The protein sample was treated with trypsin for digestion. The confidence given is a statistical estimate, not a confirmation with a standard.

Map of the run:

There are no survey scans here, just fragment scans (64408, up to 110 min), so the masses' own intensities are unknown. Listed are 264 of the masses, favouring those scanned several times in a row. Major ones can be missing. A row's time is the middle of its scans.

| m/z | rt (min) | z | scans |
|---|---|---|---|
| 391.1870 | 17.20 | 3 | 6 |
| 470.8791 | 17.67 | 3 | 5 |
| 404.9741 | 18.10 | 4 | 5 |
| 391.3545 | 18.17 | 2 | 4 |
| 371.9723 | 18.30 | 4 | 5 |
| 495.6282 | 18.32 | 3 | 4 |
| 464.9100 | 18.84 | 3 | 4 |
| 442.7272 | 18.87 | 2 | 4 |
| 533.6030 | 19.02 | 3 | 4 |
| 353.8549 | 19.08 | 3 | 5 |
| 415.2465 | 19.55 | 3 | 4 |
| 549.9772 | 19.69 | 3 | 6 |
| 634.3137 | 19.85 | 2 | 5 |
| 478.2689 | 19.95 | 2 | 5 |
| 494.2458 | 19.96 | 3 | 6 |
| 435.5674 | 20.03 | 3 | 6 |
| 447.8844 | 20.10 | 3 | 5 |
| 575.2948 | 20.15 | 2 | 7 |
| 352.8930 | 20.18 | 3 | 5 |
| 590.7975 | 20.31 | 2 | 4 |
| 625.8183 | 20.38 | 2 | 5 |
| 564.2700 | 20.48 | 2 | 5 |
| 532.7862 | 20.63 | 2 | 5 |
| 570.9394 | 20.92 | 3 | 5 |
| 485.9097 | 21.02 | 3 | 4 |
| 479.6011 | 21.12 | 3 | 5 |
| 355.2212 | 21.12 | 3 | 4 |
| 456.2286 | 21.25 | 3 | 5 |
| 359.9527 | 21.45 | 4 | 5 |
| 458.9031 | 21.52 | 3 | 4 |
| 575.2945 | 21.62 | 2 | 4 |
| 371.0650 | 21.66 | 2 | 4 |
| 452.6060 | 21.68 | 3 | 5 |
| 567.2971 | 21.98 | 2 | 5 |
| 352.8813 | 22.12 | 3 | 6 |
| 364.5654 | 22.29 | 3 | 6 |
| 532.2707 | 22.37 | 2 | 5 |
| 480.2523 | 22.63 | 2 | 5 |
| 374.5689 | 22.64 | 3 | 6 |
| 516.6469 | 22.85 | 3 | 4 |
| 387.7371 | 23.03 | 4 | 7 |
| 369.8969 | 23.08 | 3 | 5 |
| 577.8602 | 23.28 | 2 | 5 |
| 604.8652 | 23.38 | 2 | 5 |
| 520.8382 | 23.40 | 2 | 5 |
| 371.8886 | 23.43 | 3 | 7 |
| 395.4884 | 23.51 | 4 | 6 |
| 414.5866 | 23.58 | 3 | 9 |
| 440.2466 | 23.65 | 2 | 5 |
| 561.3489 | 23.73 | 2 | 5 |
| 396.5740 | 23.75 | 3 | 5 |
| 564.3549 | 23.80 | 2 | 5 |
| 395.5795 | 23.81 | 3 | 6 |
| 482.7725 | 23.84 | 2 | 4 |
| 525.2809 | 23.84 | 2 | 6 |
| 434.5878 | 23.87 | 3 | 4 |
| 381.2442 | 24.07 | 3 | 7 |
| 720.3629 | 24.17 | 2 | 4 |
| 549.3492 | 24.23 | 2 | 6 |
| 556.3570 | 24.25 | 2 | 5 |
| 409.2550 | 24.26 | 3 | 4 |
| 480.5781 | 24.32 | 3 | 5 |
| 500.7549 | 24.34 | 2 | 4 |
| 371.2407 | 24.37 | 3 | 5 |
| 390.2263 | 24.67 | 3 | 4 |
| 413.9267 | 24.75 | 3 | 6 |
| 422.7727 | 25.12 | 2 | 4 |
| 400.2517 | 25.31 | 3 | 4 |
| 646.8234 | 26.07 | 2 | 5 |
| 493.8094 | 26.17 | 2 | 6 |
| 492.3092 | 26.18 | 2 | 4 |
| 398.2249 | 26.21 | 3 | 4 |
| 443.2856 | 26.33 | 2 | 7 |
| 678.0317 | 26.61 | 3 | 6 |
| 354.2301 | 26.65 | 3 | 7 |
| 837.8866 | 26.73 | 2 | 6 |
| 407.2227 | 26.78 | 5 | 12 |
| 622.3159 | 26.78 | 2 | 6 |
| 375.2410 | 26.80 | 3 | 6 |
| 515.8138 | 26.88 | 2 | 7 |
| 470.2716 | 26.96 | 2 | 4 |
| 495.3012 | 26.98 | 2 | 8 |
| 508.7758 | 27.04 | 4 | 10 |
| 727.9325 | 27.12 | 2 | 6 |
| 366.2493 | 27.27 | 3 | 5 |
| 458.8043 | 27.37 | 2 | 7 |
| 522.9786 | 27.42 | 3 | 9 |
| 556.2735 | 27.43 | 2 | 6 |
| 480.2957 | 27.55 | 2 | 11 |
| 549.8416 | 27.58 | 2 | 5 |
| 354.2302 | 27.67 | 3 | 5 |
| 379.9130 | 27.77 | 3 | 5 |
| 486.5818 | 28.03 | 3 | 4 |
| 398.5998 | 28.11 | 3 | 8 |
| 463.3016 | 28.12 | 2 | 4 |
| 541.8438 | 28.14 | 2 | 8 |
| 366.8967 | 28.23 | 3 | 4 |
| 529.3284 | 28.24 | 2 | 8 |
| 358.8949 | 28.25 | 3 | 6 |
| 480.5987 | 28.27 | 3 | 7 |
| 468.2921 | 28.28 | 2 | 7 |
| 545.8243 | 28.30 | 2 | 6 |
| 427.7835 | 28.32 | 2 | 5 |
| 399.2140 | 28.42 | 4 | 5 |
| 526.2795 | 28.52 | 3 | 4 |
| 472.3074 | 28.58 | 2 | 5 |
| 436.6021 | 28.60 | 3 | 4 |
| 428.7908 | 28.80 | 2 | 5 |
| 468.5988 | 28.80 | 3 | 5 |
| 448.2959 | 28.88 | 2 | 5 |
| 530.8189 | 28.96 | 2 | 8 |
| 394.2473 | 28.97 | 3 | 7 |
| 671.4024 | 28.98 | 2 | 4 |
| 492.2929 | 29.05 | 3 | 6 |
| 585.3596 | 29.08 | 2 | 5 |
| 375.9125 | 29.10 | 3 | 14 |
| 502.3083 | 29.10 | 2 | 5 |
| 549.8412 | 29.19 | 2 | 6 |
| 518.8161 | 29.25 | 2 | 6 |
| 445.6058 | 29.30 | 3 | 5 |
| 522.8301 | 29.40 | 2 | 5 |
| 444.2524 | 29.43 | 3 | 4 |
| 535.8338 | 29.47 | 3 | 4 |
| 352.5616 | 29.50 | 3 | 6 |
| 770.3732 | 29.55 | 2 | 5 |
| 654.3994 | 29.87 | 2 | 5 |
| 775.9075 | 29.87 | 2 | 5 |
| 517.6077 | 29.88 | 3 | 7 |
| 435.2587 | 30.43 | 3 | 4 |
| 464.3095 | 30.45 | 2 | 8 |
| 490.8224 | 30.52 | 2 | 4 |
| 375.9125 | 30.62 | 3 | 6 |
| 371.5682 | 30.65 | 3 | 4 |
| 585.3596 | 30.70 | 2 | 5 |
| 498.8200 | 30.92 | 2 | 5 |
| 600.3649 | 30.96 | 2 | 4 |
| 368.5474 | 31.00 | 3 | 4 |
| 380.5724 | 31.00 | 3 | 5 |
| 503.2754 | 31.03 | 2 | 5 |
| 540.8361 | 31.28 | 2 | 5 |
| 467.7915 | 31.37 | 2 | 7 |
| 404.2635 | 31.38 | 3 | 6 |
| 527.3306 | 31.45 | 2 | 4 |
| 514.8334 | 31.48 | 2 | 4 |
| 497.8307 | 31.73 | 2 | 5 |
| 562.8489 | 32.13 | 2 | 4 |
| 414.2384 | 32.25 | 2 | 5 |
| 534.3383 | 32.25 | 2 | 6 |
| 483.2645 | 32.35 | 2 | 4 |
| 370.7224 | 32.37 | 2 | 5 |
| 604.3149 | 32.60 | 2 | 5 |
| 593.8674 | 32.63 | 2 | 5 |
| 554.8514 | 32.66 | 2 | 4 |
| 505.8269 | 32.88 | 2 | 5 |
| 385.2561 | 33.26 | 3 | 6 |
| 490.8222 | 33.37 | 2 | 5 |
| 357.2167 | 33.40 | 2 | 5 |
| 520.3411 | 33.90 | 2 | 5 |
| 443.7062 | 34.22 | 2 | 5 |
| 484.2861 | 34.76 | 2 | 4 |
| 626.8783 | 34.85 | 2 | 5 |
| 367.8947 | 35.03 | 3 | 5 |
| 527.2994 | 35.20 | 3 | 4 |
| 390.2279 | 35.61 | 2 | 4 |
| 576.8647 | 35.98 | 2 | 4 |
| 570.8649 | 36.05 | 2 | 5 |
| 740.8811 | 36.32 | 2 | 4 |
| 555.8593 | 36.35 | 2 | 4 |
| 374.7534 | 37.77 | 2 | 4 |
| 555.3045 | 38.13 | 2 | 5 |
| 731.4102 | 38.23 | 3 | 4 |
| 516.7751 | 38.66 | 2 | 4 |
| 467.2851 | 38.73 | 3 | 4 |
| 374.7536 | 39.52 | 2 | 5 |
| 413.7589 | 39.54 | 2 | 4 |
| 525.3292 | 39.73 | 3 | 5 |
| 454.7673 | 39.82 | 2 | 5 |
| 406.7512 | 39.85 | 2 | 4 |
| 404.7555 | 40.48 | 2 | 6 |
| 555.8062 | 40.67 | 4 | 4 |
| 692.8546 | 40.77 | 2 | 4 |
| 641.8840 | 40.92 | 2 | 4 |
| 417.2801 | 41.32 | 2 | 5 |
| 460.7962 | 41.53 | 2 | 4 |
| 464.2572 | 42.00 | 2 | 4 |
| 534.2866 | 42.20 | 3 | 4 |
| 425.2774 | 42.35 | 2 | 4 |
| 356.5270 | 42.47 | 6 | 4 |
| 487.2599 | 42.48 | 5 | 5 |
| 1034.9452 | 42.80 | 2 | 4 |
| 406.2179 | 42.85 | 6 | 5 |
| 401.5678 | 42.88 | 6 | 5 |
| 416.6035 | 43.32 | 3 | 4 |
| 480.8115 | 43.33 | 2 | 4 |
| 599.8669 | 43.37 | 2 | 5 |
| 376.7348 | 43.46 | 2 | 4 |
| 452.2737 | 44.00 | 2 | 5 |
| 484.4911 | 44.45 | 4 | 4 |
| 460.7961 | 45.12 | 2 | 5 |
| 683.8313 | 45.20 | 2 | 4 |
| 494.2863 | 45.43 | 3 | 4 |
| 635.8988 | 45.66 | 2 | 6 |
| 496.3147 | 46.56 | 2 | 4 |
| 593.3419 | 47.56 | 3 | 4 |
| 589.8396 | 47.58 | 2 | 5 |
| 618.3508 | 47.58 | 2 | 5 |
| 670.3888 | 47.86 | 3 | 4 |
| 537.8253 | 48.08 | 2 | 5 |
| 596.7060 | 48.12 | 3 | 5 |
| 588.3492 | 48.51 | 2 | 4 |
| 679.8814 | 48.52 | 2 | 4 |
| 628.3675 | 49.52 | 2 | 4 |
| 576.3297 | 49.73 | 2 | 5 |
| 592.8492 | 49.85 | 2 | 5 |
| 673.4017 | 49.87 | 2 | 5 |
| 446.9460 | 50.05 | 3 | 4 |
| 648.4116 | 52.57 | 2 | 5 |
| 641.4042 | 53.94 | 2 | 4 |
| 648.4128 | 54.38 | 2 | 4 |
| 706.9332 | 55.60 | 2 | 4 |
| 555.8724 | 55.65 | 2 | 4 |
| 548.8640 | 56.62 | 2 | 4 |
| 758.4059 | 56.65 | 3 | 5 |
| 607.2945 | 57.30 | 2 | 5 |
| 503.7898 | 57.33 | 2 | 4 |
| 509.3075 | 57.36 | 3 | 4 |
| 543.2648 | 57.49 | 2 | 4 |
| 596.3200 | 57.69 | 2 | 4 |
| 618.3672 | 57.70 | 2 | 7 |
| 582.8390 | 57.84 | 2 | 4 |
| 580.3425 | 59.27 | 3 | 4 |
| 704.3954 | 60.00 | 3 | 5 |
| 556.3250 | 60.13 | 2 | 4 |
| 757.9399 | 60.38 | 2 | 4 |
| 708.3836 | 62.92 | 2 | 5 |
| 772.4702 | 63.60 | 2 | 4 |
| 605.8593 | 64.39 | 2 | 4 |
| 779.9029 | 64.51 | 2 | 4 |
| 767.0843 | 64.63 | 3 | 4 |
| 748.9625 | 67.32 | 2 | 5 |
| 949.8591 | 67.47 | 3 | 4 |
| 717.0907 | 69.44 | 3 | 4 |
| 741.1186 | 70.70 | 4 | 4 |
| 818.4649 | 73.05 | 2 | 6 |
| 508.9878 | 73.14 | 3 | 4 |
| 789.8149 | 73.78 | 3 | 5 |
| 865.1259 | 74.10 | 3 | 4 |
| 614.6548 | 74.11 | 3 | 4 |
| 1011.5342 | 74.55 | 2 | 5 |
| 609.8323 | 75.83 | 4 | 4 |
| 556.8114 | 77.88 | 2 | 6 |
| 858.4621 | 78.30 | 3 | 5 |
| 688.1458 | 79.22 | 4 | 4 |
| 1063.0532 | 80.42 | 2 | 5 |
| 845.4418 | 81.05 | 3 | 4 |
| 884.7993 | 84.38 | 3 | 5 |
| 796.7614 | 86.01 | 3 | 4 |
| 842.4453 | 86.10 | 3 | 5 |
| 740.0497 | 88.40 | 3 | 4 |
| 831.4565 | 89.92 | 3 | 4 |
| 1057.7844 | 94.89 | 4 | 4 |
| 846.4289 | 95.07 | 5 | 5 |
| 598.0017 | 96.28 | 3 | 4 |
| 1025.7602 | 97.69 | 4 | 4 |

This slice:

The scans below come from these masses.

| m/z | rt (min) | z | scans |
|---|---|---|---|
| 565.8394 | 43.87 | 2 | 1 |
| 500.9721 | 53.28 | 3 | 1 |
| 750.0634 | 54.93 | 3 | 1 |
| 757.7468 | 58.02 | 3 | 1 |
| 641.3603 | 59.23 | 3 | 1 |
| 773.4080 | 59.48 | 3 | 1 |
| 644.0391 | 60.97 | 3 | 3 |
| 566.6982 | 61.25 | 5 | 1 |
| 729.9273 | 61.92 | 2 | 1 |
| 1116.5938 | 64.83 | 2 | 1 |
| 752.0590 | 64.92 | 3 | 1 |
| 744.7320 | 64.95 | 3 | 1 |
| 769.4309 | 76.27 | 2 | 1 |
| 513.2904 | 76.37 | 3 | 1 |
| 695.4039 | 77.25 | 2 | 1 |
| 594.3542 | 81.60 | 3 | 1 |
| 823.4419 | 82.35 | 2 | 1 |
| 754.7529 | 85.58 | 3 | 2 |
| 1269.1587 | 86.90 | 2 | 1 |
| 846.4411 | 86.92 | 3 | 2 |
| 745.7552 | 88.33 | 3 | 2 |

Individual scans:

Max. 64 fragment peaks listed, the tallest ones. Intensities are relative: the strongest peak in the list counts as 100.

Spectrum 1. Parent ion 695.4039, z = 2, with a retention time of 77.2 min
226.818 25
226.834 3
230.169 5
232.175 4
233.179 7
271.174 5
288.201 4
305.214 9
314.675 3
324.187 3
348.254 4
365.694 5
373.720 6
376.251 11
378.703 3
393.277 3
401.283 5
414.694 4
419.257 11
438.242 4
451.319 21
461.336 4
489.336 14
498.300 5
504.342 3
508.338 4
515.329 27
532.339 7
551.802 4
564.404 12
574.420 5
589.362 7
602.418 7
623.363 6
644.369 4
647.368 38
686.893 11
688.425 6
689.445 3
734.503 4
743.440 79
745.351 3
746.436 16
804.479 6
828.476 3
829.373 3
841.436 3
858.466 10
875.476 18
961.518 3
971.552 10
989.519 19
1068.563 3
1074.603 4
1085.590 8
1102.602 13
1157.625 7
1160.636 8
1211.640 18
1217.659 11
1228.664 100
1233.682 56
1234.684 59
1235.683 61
Likeliest peptide: [TMTpro]-NLDVENLLR, 99%
What each peak is:
ion	m/z
y2 +LR	288.201
y3 +L	401.283
y4 +N	515.329
y5 +E	644.369
y6 +V	743.440
y7 +D	858.466
y8 +L	971.552
b1 +[TMTpro]-N	419.257
b2 +L	532.339
b3 +D	647.368
b4 +V	746.436
b5 +E	875.476
b6 +N	989.519
b7 +L	1102.602
y2-NH3	271.174
y4-NH3	498.300
y7-NH3	841.436
a2	504.342
a6	961.518
a7	1074.603
prec-NH3^2+	686.893
whole tag	305.214

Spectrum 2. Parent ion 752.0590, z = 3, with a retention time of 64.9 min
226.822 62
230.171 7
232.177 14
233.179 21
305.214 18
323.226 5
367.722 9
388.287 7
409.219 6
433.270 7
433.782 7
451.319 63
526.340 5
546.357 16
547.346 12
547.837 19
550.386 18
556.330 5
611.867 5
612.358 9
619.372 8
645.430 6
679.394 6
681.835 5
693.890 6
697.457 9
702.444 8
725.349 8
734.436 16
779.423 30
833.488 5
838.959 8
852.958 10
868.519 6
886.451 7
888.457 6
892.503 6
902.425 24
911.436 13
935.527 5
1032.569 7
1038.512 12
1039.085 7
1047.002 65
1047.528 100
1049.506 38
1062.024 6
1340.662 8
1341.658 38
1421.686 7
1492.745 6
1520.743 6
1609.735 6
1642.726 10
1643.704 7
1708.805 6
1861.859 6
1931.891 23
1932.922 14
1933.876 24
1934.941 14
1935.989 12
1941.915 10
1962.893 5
Likeliest peptide: [TMTpro]-GAIVGMTGYGESAPADK[TMTpro] + a sodium ion in place of a proton (+21.982 Da) (site open), 90%
What each peak is:
ion	m/z
y1 +K[TMTpro]	451.319
y4 +PAD	734.436
y4^2+	367.722
y6 +SA	892.503
y11	1421.686
y13 +GM	1609.735
y14 +V	1708.805
y15^2+ +I	911.436
b2 +[TMTpro]-GA	433.270
b3 +I	546.357
b4 +V	645.430
b5 +G	702.444
b6 +M	833.488
b13	1520.743
y3-H2O	619.372
a13	1492.745
whole tag	305.214

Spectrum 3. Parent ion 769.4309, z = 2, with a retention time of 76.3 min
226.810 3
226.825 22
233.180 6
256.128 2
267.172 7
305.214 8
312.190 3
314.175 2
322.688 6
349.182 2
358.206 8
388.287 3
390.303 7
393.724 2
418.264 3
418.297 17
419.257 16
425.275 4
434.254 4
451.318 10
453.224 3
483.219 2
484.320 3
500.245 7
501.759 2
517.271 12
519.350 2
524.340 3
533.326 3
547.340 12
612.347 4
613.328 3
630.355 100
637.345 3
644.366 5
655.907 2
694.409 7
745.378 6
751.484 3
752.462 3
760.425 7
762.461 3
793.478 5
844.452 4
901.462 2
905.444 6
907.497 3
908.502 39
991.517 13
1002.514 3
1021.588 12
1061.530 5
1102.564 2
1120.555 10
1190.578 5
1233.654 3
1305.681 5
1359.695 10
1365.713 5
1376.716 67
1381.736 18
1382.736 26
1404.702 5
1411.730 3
Likeliest peptide: [TMTpro]-LEFVDLPASSR, 99%
What each peak is:
ion	m/z
y3 +SSR	349.182
y5 +PA	517.271
y6 +L	630.355
y7 +D	745.378
y8 +V	844.452
y9 +F	991.517
y10 +E	1120.555
b1 +[TMTpro]-L	418.297
b2 +E	547.340
b3 +F	694.409
b4 +V	793.478
b5 +D	908.502
b6 +L	1021.588
y5-NH3	500.245
y6-H2O	612.347
y6-NH3	613.328
a1	390.303
a2	519.350
prec-H2O^2+	760.425
internal PAS	256.128
whole tag	305.214

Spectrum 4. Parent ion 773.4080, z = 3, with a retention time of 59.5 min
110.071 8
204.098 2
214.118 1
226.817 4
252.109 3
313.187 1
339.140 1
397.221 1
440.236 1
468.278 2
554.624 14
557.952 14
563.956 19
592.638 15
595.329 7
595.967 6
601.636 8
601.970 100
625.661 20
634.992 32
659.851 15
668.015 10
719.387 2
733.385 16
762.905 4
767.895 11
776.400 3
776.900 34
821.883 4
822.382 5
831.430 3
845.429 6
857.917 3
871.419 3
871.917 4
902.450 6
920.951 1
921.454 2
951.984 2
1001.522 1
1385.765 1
Likeliest peptide: [TMTpro]-YC[Carbamidomethyl]EK[TMTpro]EFSHNVVLAN, 99%
What each peak is:
ion	m/z
y2 +AN	204.098
b1 +[TMTpro]-Y	468.278
b4^2+ +C[Carbamidomethyl]EK[TMTpro]	595.329
b5^2+ +E	659.851
b6^2+ +F	733.385
b7^2+ +S	776.900
b8^2+ +H	845.429
b9^2+ +N	902.450
b10^2+ +V	951.984
b11^2+ +V	1001.522
b7-H2O^2+	767.895
internal NVV	313.187
internal SHN	339.140
imm H	110.071

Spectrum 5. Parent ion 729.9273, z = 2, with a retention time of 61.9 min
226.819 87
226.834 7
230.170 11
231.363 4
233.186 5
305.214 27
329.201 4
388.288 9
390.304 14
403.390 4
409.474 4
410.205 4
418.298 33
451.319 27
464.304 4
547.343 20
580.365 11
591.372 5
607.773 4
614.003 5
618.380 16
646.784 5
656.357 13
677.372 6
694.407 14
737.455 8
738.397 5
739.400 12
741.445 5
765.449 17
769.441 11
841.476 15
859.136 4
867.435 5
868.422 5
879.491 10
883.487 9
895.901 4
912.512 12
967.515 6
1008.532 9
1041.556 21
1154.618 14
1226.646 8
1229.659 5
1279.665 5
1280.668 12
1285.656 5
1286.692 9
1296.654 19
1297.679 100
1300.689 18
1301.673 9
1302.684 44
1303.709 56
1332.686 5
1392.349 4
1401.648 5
Likeliest peptide: [TMTpro]-IEAFNEK[TMTpro], 99%
What each peak is:
ion	m/z
y1 +K[TMTpro]	451.319
y2 +E	580.365
y3 +N	694.407
y4 +F	841.476
y5 +A	912.512
y6 +E	1041.556
b1 +[TMTpro]-I	418.298
b2 +E	547.343
b3 +A	618.380
b4 +F	765.449
b5 +N	879.491
b6 +E	1008.532
a1	390.304
a4	737.455
whole tag	305.214

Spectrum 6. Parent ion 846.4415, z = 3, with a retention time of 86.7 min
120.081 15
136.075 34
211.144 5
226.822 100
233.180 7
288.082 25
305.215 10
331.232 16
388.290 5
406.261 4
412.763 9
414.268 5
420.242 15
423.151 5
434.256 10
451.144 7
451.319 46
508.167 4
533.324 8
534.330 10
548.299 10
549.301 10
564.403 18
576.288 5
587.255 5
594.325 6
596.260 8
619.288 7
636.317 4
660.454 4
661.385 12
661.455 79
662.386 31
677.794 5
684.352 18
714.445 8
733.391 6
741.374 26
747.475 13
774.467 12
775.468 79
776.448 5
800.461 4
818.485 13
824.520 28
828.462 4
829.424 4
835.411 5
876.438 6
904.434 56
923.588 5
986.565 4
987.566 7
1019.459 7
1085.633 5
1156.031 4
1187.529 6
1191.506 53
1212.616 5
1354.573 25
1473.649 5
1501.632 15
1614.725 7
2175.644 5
Likeliest peptide: [TMTpro]-ESYGYN[Deamidated]GDYFLVYPIK[TMTpro], 99%
What each peak is:
ion	m/z
y1 +K[TMTpro]	451.319
y2 +I	564.403
y3 +P	661.455
y3^2+	331.232
y4 +Y	824.520
y4^2+	412.763
y5 +V	923.588
b1 +[TMTpro]-E	434.256
b3 +SY	684.352
b4 +G	741.374
b5 +Y	904.434
b6 +N[Deamidated]	1019.459
b8 +GD	1191.506
b9 +Y	1354.573
b10 +F	1501.632
b11 +L	1614.725
a1	406.261
a5	876.438
a10	1473.649
internal PI	211.144
internal N[Deamidated]GD	288.082
internal YN[Deamidated]GD	451.144
imm F	120.081
imm Y	136.075
whole tag	305.215

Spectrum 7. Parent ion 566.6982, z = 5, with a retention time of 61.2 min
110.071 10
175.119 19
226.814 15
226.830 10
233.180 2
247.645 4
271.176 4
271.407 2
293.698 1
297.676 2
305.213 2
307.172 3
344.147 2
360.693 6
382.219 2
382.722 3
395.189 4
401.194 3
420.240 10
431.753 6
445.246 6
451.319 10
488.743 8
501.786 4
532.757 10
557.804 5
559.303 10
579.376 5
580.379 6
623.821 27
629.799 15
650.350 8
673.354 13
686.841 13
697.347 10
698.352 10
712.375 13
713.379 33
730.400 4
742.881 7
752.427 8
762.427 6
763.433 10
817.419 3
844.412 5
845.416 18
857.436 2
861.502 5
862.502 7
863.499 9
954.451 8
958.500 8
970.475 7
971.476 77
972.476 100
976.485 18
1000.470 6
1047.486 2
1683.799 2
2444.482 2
Likeliest peptide: [TMTpro]-FAQTHIDEVIIGHTNEPEYRR, 99%
What each peak is:
ion	m/z
y1 +R	175.119
y3^2+ +YR	247.645
y5^2+ +PE	360.693
y8^2+ +TNE	532.757
y9^3+ +H	401.194
y10^2+ +G	629.799
y12^2+ +II	742.881
b4	752.427
b5^2+ +H	445.246
b6^2+ +I	501.786
b7^2+ +D	559.303
b8^2+ +E	623.821
b9^2+ +V	673.354
y8-NH3	1047.486
internal DEV	344.147
imm H	110.071
whole tag	305.213

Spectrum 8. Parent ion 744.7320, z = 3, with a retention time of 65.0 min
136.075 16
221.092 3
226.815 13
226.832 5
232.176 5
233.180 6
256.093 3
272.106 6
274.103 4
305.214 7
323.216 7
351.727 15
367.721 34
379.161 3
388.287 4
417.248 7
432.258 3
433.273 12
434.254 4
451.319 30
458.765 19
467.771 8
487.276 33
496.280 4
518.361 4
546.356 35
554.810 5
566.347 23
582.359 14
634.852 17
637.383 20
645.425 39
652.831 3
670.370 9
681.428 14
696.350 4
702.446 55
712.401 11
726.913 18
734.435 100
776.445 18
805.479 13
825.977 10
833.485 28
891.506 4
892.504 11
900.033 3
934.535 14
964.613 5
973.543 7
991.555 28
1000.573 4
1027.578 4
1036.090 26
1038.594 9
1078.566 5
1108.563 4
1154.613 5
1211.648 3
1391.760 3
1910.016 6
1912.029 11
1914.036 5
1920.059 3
Relative to scan 2, this peptide measures about 21.98 Da lighter. Recurring here: that scan's b3, b4, b5, b6, y1, y4, y4^2+ and y6.
Likeliest peptide: [TMTpro]-GAIVGMTGYGESAPADK[TMTpro], 99%
What each peak is:
ion	m/z
y1 +K[TMTpro]	451.319
y2 +D	566.347
y3 +A	637.383
y4 +P	734.435
y4^2+	367.721
y5 +A	805.479
y6 +S	892.504
y8 +GE	1078.566
b2 +[TMTpro]-GA	433.273
b3 +I	546.356
b4 +V	645.425
b5 +G	702.446
b6 +M	833.485
b7 +T	934.535
b8 +G	991.555
b9 +Y	1154.613
b10 +G	1211.648
b8-H2O	973.543
a3	518.361
internal GY	221.092
internal GES-H2O	256.093
internal GES	274.103
internal TGYG	379.161
imm Y	136.075
whole tag	305.214

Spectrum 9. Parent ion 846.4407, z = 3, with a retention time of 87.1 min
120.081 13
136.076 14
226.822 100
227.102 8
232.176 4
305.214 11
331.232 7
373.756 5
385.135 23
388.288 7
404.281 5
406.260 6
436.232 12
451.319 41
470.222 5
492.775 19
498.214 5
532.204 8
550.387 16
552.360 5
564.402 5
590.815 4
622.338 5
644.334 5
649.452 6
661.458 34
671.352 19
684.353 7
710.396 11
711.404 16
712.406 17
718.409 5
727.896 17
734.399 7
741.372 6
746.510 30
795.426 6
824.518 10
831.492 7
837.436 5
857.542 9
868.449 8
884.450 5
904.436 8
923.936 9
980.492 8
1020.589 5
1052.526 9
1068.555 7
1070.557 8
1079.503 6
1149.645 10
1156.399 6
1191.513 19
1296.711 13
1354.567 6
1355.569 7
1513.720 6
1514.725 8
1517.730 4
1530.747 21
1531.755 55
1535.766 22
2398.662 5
Same precursor as scan 6 and at about the same time. Recurring here: that scan's b5, b8, b9, y1, y2, y3, y3^2+ and y4.
Likeliest peptide: [TMTpro]-ESYGYN[Deamidated]GDYFLVYPIK[TMTpro], 95%
What each peak is:
ion	m/z
y1 +K[TMTpro]	451.319
y2 +I	564.402
y3 +P	661.458
y3^2+	331.232
y4 +Y	824.518
y15^2+	1052.526
b3 +[TMTpro]-ESY	684.353
b4 +G	741.372
b5 +Y	904.436
b8 +N[Deamidated]GD	1191.513
b9 +Y	1354.567
a1	406.260
imm F	120.081
imm Y	136.076
whole tag	305.214
b9 13C	1355.569

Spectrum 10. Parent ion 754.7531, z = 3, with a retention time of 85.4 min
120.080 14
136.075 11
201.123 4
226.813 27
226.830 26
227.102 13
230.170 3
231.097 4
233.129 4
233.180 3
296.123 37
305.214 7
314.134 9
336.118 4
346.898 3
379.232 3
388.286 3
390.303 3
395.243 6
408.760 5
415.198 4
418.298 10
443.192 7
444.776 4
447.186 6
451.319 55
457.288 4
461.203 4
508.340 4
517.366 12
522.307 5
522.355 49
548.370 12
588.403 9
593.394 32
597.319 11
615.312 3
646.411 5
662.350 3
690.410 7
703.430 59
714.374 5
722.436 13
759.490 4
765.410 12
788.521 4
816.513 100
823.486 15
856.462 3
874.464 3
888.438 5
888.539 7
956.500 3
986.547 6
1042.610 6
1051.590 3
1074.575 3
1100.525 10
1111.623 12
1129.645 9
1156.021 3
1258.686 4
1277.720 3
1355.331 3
Likeliest peptide: [TMTpro]-LVADLPESFYTQ[Deamidated]AAK[TMTpro], 99%
What each peak is:
ion	m/z
y1 +K[TMTpro]	451.319
y2 +A	522.355
y3 +A	593.394
y4 +Q[Deamidated]	722.436
y5 +T	823.486
y6 +Y	986.547
b1 +[TMTpro]-L	418.298
b2 +V	517.366
b3 +A	588.403
b4 +D	703.430
b5 +L	816.513
b7 +PE	1042.610
b8 +S	1129.645
b8-H2O	1111.623
a1	390.303
a5	788.521
internal PE	227.102
internal TQ[Deamidated]	231.097
internal PES-H2O	296.123
internal PES	314.134
internal PESF	461.203
imm F	120.080
imm Y	136.075
whole tag	305.214

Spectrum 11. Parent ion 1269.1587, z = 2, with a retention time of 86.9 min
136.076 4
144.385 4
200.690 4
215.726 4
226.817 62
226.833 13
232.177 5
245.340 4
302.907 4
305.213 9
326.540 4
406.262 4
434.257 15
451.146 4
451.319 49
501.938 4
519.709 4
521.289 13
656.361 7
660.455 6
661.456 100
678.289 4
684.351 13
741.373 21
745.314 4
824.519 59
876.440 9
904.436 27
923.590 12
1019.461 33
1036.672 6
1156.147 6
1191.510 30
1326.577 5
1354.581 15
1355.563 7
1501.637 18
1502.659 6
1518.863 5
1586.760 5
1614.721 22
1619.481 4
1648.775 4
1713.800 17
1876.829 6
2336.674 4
Same neutral mass as scan 6, at another charge and at about the same time. Shared peaks include scan 6's b8, b9, b10, b11, y1, y3, y4 and y5.
Likeliest peptide: [TMTpro]-ESYGYN[Deamidated]GDYFLVYPIK[TMTpro], 99%
What each peak is:
ion	m/z
y1 +K[TMTpro]	451.319
y3 +PI	661.456
y4 +Y	824.519
y5 +V	923.590
y6 +L	1036.672
y10	1518.863
b1 +[TMTpro]-E	434.257
b2 +S	521.289
b3 +Y	684.351
b4 +G	741.373
b5 +Y	904.436
b6 +N[Deamidated]	1019.461
b8 +GD	1191.510
b9 +Y	1354.581
b10 +F	1501.637
b11 +L	1614.721
b12 +V	1713.800
a1	406.262
a3	656.361
a5	876.440
a9	1326.577
internal YN[Deamidated]GD	451.146
imm Y	136.076
whole tag	305.213

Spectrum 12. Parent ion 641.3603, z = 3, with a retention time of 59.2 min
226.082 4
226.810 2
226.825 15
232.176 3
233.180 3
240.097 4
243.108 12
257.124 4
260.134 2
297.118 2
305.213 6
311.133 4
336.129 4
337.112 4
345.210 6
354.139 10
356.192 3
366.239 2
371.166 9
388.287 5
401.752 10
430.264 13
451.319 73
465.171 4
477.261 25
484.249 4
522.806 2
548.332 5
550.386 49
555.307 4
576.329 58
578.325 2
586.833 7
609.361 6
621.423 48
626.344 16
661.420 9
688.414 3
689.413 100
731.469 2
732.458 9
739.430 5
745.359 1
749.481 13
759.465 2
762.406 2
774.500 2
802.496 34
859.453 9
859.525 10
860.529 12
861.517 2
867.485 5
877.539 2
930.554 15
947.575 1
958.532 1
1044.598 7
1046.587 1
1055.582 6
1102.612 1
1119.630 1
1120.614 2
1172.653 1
Likeliest peptide: [TMTpro]-SYALQPVPSTQASIR, 80%
What each peak is:
ion	m/z
y7	762.406
y8 +P	859.453
y9 +V	958.532
y10 +P	1055.582
b2 +[TMTpro]-SY	555.307
b3 +A	626.344
b4 +L	739.430
b5 +Q	867.485
b7-NH3	1046.587
whole tag	305.213
Likely interfering peptide: [TMTpro]-GDVIIGANQQAVK[TMTpro]/3 at m/z 641.05, with y1 451.319, b2 477.261, y2 550.386, b3 576.329, y3 621.423, b4 689.413, y4 749.481, b5 802.496, y5 877.539, b7 930.554, b8 1044.598, b9 1172.653

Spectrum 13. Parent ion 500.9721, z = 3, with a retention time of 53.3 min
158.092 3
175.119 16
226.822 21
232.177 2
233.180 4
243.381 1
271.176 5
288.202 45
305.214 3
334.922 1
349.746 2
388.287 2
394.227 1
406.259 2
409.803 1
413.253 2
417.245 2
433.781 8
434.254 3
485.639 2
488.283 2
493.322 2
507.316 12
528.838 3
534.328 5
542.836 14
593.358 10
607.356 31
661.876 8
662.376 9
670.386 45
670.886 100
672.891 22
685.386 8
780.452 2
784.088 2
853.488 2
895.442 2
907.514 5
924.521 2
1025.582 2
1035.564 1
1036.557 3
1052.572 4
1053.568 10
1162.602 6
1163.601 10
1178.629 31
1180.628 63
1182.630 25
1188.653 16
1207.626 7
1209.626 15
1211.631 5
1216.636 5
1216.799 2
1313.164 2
Likeliest peptide: [TMTpro]-EK[TMTpro]FAELR, 99%
What each peak is:
ion	m/z
y1 +R	175.119
y2 +L	288.202
y3 +E	417.245
y4 +A	488.283
y6^2+ +K[TMTpro]F	534.328
b1 +[TMTpro]-E	434.254
b2^2+ +K[TMTpro]	433.781
b3^2+ +F	507.316
b4^2+ +A	542.836
b5^2+ +E	607.356
y1-NH3	158.092
y2-NH3	271.176
a1	406.259
internal K[TMTpro]FAE	780.452
whole tag	305.214

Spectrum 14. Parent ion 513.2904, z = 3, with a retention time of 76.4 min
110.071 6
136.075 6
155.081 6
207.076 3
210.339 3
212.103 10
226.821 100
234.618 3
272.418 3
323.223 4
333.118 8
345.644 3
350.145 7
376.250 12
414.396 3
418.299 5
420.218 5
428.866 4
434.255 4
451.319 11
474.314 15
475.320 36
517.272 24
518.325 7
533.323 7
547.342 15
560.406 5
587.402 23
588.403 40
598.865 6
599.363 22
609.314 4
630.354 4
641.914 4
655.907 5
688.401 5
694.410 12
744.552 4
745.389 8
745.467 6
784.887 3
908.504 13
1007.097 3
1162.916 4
The same neutral mass as scan 3, in a different charge state and at about the same time. The peaks in common include scan 3's b1, b2, b3, b5, y5, y6 and y7.
Likeliest peptide: [TMTpro]-LEFVDLPASSR, 99%
What each peak is:
ion	m/z
y4	420.218
y5 +P	517.272
y6 +L	630.354
y7 +D	745.389
b1 +[TMTpro]-L	418.299
b2 +E	547.342
b3 +F	694.410
b5 +VD	908.504

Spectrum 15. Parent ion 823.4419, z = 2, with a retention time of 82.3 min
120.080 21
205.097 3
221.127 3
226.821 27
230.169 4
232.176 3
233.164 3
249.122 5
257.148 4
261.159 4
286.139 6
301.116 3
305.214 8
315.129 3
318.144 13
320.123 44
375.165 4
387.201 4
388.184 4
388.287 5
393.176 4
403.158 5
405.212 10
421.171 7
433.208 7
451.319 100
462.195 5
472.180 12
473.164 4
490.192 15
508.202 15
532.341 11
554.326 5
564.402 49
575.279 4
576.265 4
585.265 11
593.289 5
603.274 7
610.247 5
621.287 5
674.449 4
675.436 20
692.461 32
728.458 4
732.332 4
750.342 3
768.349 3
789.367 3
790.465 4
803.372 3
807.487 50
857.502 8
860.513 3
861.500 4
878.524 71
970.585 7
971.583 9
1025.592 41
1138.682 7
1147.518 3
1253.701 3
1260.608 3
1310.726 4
Likeliest peptide: STFGDLFADQLK[TMTpro], 99%
What each peak is:
ion	m/z
y1 +K[TMTpro]	451.319
y2 +L	564.402
y3 +Q	692.461
y4 +D	807.487
y5 +A	878.524
y6 +F	1025.592
y7 +L	1138.682
y8 +D	1253.701
y9 +G	1310.726
b4	393.176
b5 +D	508.202
b6 +L	621.287
b7 +F	768.349
y3-H2O	674.449
y3-NH3	675.436
y4-NH3	790.465
y5-H2O	860.513
y5-NH3	861.500
b3-H2O	318.144
b4-H2O	375.165
b5-H2O	490.192
b6-H2O	603.274
b7-H2O	750.342
a6	593.289
internal FG	205.097
internal TF-CO	221.127
internal LF-CO	233.164
internal TF	249.122
internal LF	261.159
internal GDL	286.139
internal ADQ	315.129
internal FGD	320.123
internal TFGD	421.171
internal FGDL	433.208
internal FADQ	462.195
imm F	120.080
whole tag	305.214

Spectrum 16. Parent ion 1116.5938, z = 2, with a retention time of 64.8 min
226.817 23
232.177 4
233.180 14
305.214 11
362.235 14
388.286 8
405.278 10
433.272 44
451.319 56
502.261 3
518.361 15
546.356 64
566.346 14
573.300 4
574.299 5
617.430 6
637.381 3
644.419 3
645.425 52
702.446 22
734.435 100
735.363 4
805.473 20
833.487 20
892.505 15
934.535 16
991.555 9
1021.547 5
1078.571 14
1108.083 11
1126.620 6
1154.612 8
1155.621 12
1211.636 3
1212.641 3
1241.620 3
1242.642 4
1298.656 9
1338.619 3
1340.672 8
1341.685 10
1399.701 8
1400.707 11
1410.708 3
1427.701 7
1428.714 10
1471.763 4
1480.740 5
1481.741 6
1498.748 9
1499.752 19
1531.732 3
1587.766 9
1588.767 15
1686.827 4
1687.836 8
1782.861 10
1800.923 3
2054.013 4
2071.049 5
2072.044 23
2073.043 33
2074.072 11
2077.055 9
The same neutral mass as scan 8, in a different charge state and at about the same time. The peaks in common include that scan's b10, y1, y2, y3, y4, y5, y6 and y8.
Likeliest peptide: [TMTpro]-GAIVGMTGYGESAPADK[TMTpro], 99%
What each peak is:
ion	m/z
y1 +K[TMTpro]	451.319
y2 +D	566.346
y3 +A	637.381
y4 +P	734.435
y5 +A	805.473
y6 +S	892.505
y7 +E	1021.547
y8 +G	1078.571
y9 +Y	1241.620
y10 +G	1298.656
y11 +T	1399.701
y13 +GM	1587.766
y14 +V	1686.827
b1 +[TMTpro]-G	362.235
b2 +A	433.272
b3 +I	546.356
b4 +V	645.425
b5 +G	702.446
b6 +M	833.487
b7 +T	934.535
b8 +G	991.555
b9 +Y	1154.612
b10 +G	1211.636
b11 +E	1340.672
b12 +S	1427.701
b13 +A	1498.748
b13-H2O	1480.740
a2	405.278
a3	518.361
a4	617.430
a9	1126.620
prec-NH3^2+	1108.083
whole tag	305.214
b10 13C	1212.641
b11 13C	1341.685
y11 13C	1400.707
b12 13C	1428.714
b13-H2O 13C	1481.741
y13 13C	1588.767
y14 13C	1687.836

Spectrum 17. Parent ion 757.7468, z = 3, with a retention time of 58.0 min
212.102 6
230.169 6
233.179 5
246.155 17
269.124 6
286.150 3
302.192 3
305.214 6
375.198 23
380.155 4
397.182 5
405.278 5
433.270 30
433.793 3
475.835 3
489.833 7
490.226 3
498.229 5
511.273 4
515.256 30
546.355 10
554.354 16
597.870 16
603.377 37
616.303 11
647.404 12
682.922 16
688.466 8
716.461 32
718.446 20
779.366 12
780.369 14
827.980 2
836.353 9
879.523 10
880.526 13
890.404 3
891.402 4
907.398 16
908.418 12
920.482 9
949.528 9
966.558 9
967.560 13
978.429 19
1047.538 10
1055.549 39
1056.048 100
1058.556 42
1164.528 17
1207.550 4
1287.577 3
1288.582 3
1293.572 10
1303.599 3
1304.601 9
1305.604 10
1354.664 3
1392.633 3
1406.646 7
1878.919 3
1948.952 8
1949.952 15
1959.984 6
Likeliest peptide: [TMTpro]-QK[TMTpro]LESVAAMSQDEAR, 99%
What each peak is:
ion	m/z
y2 +AR	246.155
y3 +E	375.198
y4 +D	490.226
y7 +MSQ	836.353
y8 +A	907.398
y9 +A	978.429
y11 +SV	1164.528
y12 +E	1293.572
y13 +L	1406.646
b1 +[TMTpro]-Q	433.270
b3^2+ +K[TMTpro]L	489.833
b4^2+ +E	554.354
b5^2+ +S	597.870
b6^2+ +V	647.404
b7^2+ +A	682.922
b8^2+ +A	718.446
a1	405.278
whole tag	305.214
Likely interfering peptide: [TMTpro]-QIGIYSPNGQQYTPQDR/3 at m/z 757.05, with y4 515.256, b2 546.355, b3 603.377, y5 616.303, b4 716.461, y6 779.366, b5 879.523, b6 966.558, y11 1303.599

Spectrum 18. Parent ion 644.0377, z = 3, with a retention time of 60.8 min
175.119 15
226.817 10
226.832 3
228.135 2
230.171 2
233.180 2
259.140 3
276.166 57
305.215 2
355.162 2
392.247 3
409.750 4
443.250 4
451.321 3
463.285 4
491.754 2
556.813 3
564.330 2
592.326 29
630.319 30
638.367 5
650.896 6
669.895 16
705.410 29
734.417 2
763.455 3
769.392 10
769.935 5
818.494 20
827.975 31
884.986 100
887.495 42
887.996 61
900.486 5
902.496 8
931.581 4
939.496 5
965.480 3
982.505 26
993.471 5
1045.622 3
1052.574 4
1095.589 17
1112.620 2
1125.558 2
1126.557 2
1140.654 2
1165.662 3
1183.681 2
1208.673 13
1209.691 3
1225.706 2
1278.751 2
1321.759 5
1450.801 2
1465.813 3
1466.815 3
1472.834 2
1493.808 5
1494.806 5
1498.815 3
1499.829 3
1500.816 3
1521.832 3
Likeliest peptide: [TMTpro]-SAEILINVRPQETR, 99%
What each peak is:
ion	m/z
y1 +R	175.119
y2 +T	276.166
y5 +PQE	630.319
y7^2+ +VR	443.250
y9 +IN	1112.620
y9^2+	556.813
y10 +L	1225.706
y11^2+ +I	669.895
y12^2+ +E	734.417
y13^2+ +A	769.935
b1 +[TMTpro]-S	392.247
b2 +A	463.285
b3 +E	592.326
b4 +I	705.410
b5 +L	818.494
b6 +I	931.581
b7 +N	1045.622
b9^2+ +VR	650.896
b11^2+ +PQ	763.455
b12^2+ +E	827.975
y2-NH3	259.140
y6-NH3	769.392
y8-NH3	982.505
y8-NH3^2+	491.754
y9-NH3	1095.589
y10-NH3	1208.673
y11-NH3	1321.759
y12-NH3	1450.801
y13-NH3	1521.832
a3	564.330
prec-NH3^3+	638.367
internal IN	228.135
internal PQE	355.162
whole tag	305.215

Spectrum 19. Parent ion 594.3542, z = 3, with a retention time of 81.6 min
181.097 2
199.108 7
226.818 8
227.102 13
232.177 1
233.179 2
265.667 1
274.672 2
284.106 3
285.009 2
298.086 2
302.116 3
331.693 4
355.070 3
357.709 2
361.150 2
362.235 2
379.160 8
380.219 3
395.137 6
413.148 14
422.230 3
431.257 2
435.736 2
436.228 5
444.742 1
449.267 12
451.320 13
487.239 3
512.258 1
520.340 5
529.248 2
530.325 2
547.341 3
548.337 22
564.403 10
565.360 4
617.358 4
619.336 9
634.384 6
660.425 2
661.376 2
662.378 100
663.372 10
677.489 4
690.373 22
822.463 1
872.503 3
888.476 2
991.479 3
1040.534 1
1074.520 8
Likeliest peptide: [TMTpro]-GDAAAPTCILLK[TMTpro], 99%
What each peak is:
ion	m/z
y1 +K[TMTpro]	451.320
y2 +L	564.403
y3 +L	677.489
b1 +[TMTpro]-G	362.235
b4 +DAA	619.336
b5 +A	690.373
b7 +PT	888.476
b8 +C	991.479
a2	449.267
a5	662.378
internal PTC-H2O	284.106
internal PTC	302.116

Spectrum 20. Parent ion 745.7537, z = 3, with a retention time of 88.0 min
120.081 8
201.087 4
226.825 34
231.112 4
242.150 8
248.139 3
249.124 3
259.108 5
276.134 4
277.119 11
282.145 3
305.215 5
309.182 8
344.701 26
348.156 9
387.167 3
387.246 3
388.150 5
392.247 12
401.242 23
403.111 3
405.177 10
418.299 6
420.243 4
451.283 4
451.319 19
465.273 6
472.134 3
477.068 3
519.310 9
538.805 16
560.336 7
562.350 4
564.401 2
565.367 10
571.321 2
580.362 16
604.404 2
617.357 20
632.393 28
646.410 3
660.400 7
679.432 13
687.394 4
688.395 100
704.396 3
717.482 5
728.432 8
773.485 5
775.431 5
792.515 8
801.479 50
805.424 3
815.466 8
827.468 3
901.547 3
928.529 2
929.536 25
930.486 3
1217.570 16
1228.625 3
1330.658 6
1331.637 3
Likeliest peptide: [TMTpro]-IFYSN[Deamidated]GDDLLLVEK[TMTpro], 98%
What each peak is:
ion	m/z
y1 +K[TMTpro]	451.319
y2 +E	580.362
y3 +V	679.432
y4 +L	792.515
b1 +[TMTpro]-I	418.299
b2 +F	565.367
b3 +Y	728.432
b4 +S	815.466
b5 +N[Deamidated]	930.486
b8 +GDD	1217.570
b9 +L	1330.658
y2-H2O	562.350
imm F	120.081
whole tag	305.215

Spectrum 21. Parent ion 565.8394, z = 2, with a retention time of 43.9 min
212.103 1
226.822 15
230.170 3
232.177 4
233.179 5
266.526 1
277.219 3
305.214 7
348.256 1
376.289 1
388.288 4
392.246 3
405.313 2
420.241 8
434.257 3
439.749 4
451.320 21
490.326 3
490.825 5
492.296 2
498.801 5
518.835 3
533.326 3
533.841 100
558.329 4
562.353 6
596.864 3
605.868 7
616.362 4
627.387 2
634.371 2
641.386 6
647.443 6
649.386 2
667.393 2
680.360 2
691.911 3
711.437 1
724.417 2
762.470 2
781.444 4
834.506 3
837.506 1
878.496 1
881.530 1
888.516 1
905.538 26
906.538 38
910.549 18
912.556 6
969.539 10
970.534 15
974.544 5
Likeliest peptide: no peptide assigned

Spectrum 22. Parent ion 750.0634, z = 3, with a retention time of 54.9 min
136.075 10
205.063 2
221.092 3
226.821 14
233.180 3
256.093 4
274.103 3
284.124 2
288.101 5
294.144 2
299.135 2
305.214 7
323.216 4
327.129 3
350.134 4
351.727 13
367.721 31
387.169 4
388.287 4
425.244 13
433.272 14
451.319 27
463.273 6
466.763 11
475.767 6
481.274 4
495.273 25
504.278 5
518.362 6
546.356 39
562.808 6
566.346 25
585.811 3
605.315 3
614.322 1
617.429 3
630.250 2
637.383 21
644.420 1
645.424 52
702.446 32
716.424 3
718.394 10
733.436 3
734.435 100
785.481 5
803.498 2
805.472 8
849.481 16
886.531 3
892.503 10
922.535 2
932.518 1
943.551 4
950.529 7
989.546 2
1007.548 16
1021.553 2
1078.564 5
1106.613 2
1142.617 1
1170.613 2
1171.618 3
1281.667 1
Relative to scan 8, this peptide measures about 15.99 Da heavier. The peaks in common include scan 8's y1, y2, y3, y4, y4^2+, y5, y6 and y8. Shifted by that mass: that scan's b6 to 849.481, b7 to 950.529, b8 to 1007.548, b9 to 1170.613.
Likeliest peptide: [TMTpro]-GAIVGM[Oxidation]TGYGESAPADK[TMTpro], 99%
What each peak is:
ion	m/z
y1 +K[TMTpro]	451.319
y2 +D	566.346
y3 +A	637.383
y4 +P	734.435
y4^2+	367.721
y5 +A	805.472
y6 +S	892.503
y7 +E	1021.553
y8 +G	1078.564
b2 +[TMTpro]-GA	433.272
b3 +I	546.356
b4 +V	645.424
b5 +G	702.446
b6 +M[Oxidation]	849.481
b7 +T	950.529
b8 +G	1007.548
b9 +Y	1170.613
y4-H2O	716.424
b6-CH4SO	785.481
b7-CH4SO	886.531
b7-H2O	932.518
b8-CH4SO	943.551
b8-H2O	989.546
b9-CH4SO	1106.613
a3	518.362
a4	617.429
a7	922.535
a9	1142.617
internal GM[Oxidation]	205.063
internal GY	221.092
internal GES-H2O	256.093
internal GES	274.103
internal PAD	284.124
internal YGE	350.134
imm Y	136.075
whole tag	305.214
b9 13C	1171.618

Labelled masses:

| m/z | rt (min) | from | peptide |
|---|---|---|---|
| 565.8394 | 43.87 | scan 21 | unlabelled |
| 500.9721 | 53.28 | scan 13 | [TMTpro]-EK[TMTpro]FAELR |
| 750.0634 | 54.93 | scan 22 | [TMTpro]-GAIVGM[Oxidation]TGYGESAPADK[TMTpro] |
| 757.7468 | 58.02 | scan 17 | [TMTpro]-QK[TMTpro]LESVAAMSQDEAR |
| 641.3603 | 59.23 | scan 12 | [TMTpro]-SYALQPVPSTQASIR (uncertain) |
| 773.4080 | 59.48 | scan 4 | [TMTpro]-YC[Carbamidomethyl]EK[TMTpro]EFSHNVVLAN |
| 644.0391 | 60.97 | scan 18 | [TMTpro]-SAEILINVRPQETR |
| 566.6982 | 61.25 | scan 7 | [TMTpro]-FAQTHIDEVIIGHTNEPEYRR |
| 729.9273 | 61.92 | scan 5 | [TMTpro]-IEAFNEK[TMTpro] |
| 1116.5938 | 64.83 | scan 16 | [TMTpro]-GAIVGMTGYGESAPADK[TMTpro] |
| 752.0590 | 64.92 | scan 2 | [TMTpro]-GAIVGMTGYGESAPADK[TMTpro] + a sodium ion in place of a proton (+21.982 Da) (site open) |
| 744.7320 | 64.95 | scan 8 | [TMTpro]-GAIVGMTGYGESAPADK[TMTpro] |
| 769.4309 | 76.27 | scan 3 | [TMTpro]-LEFVDLPASSR |
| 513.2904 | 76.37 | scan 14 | [TMTpro]-LEFVDLPASSR |
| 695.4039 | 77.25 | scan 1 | [TMTpro]-NLDVENLLR |
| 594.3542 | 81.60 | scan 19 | [TMTpro]-GDAAAPTCILLK[TMTpro] |
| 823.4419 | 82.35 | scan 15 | STFGDLFADQLK[TMTpro] |
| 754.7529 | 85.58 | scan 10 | [TMTpro]-LVADLPESFYTQ[Deamidated]AAK[TMTpro] |
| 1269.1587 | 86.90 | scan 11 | [TMTpro]-ESYGYN[Deamidated]GDYFLVYPIK[TMTpro] |
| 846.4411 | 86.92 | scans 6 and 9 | [TMTpro]-ESYGYN[Deamidated]GDYFLVYPIK[TMTpro] |
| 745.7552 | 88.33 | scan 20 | [TMTpro]-IFYSN[Deamidated]GDDLLLVEK[TMTpro] |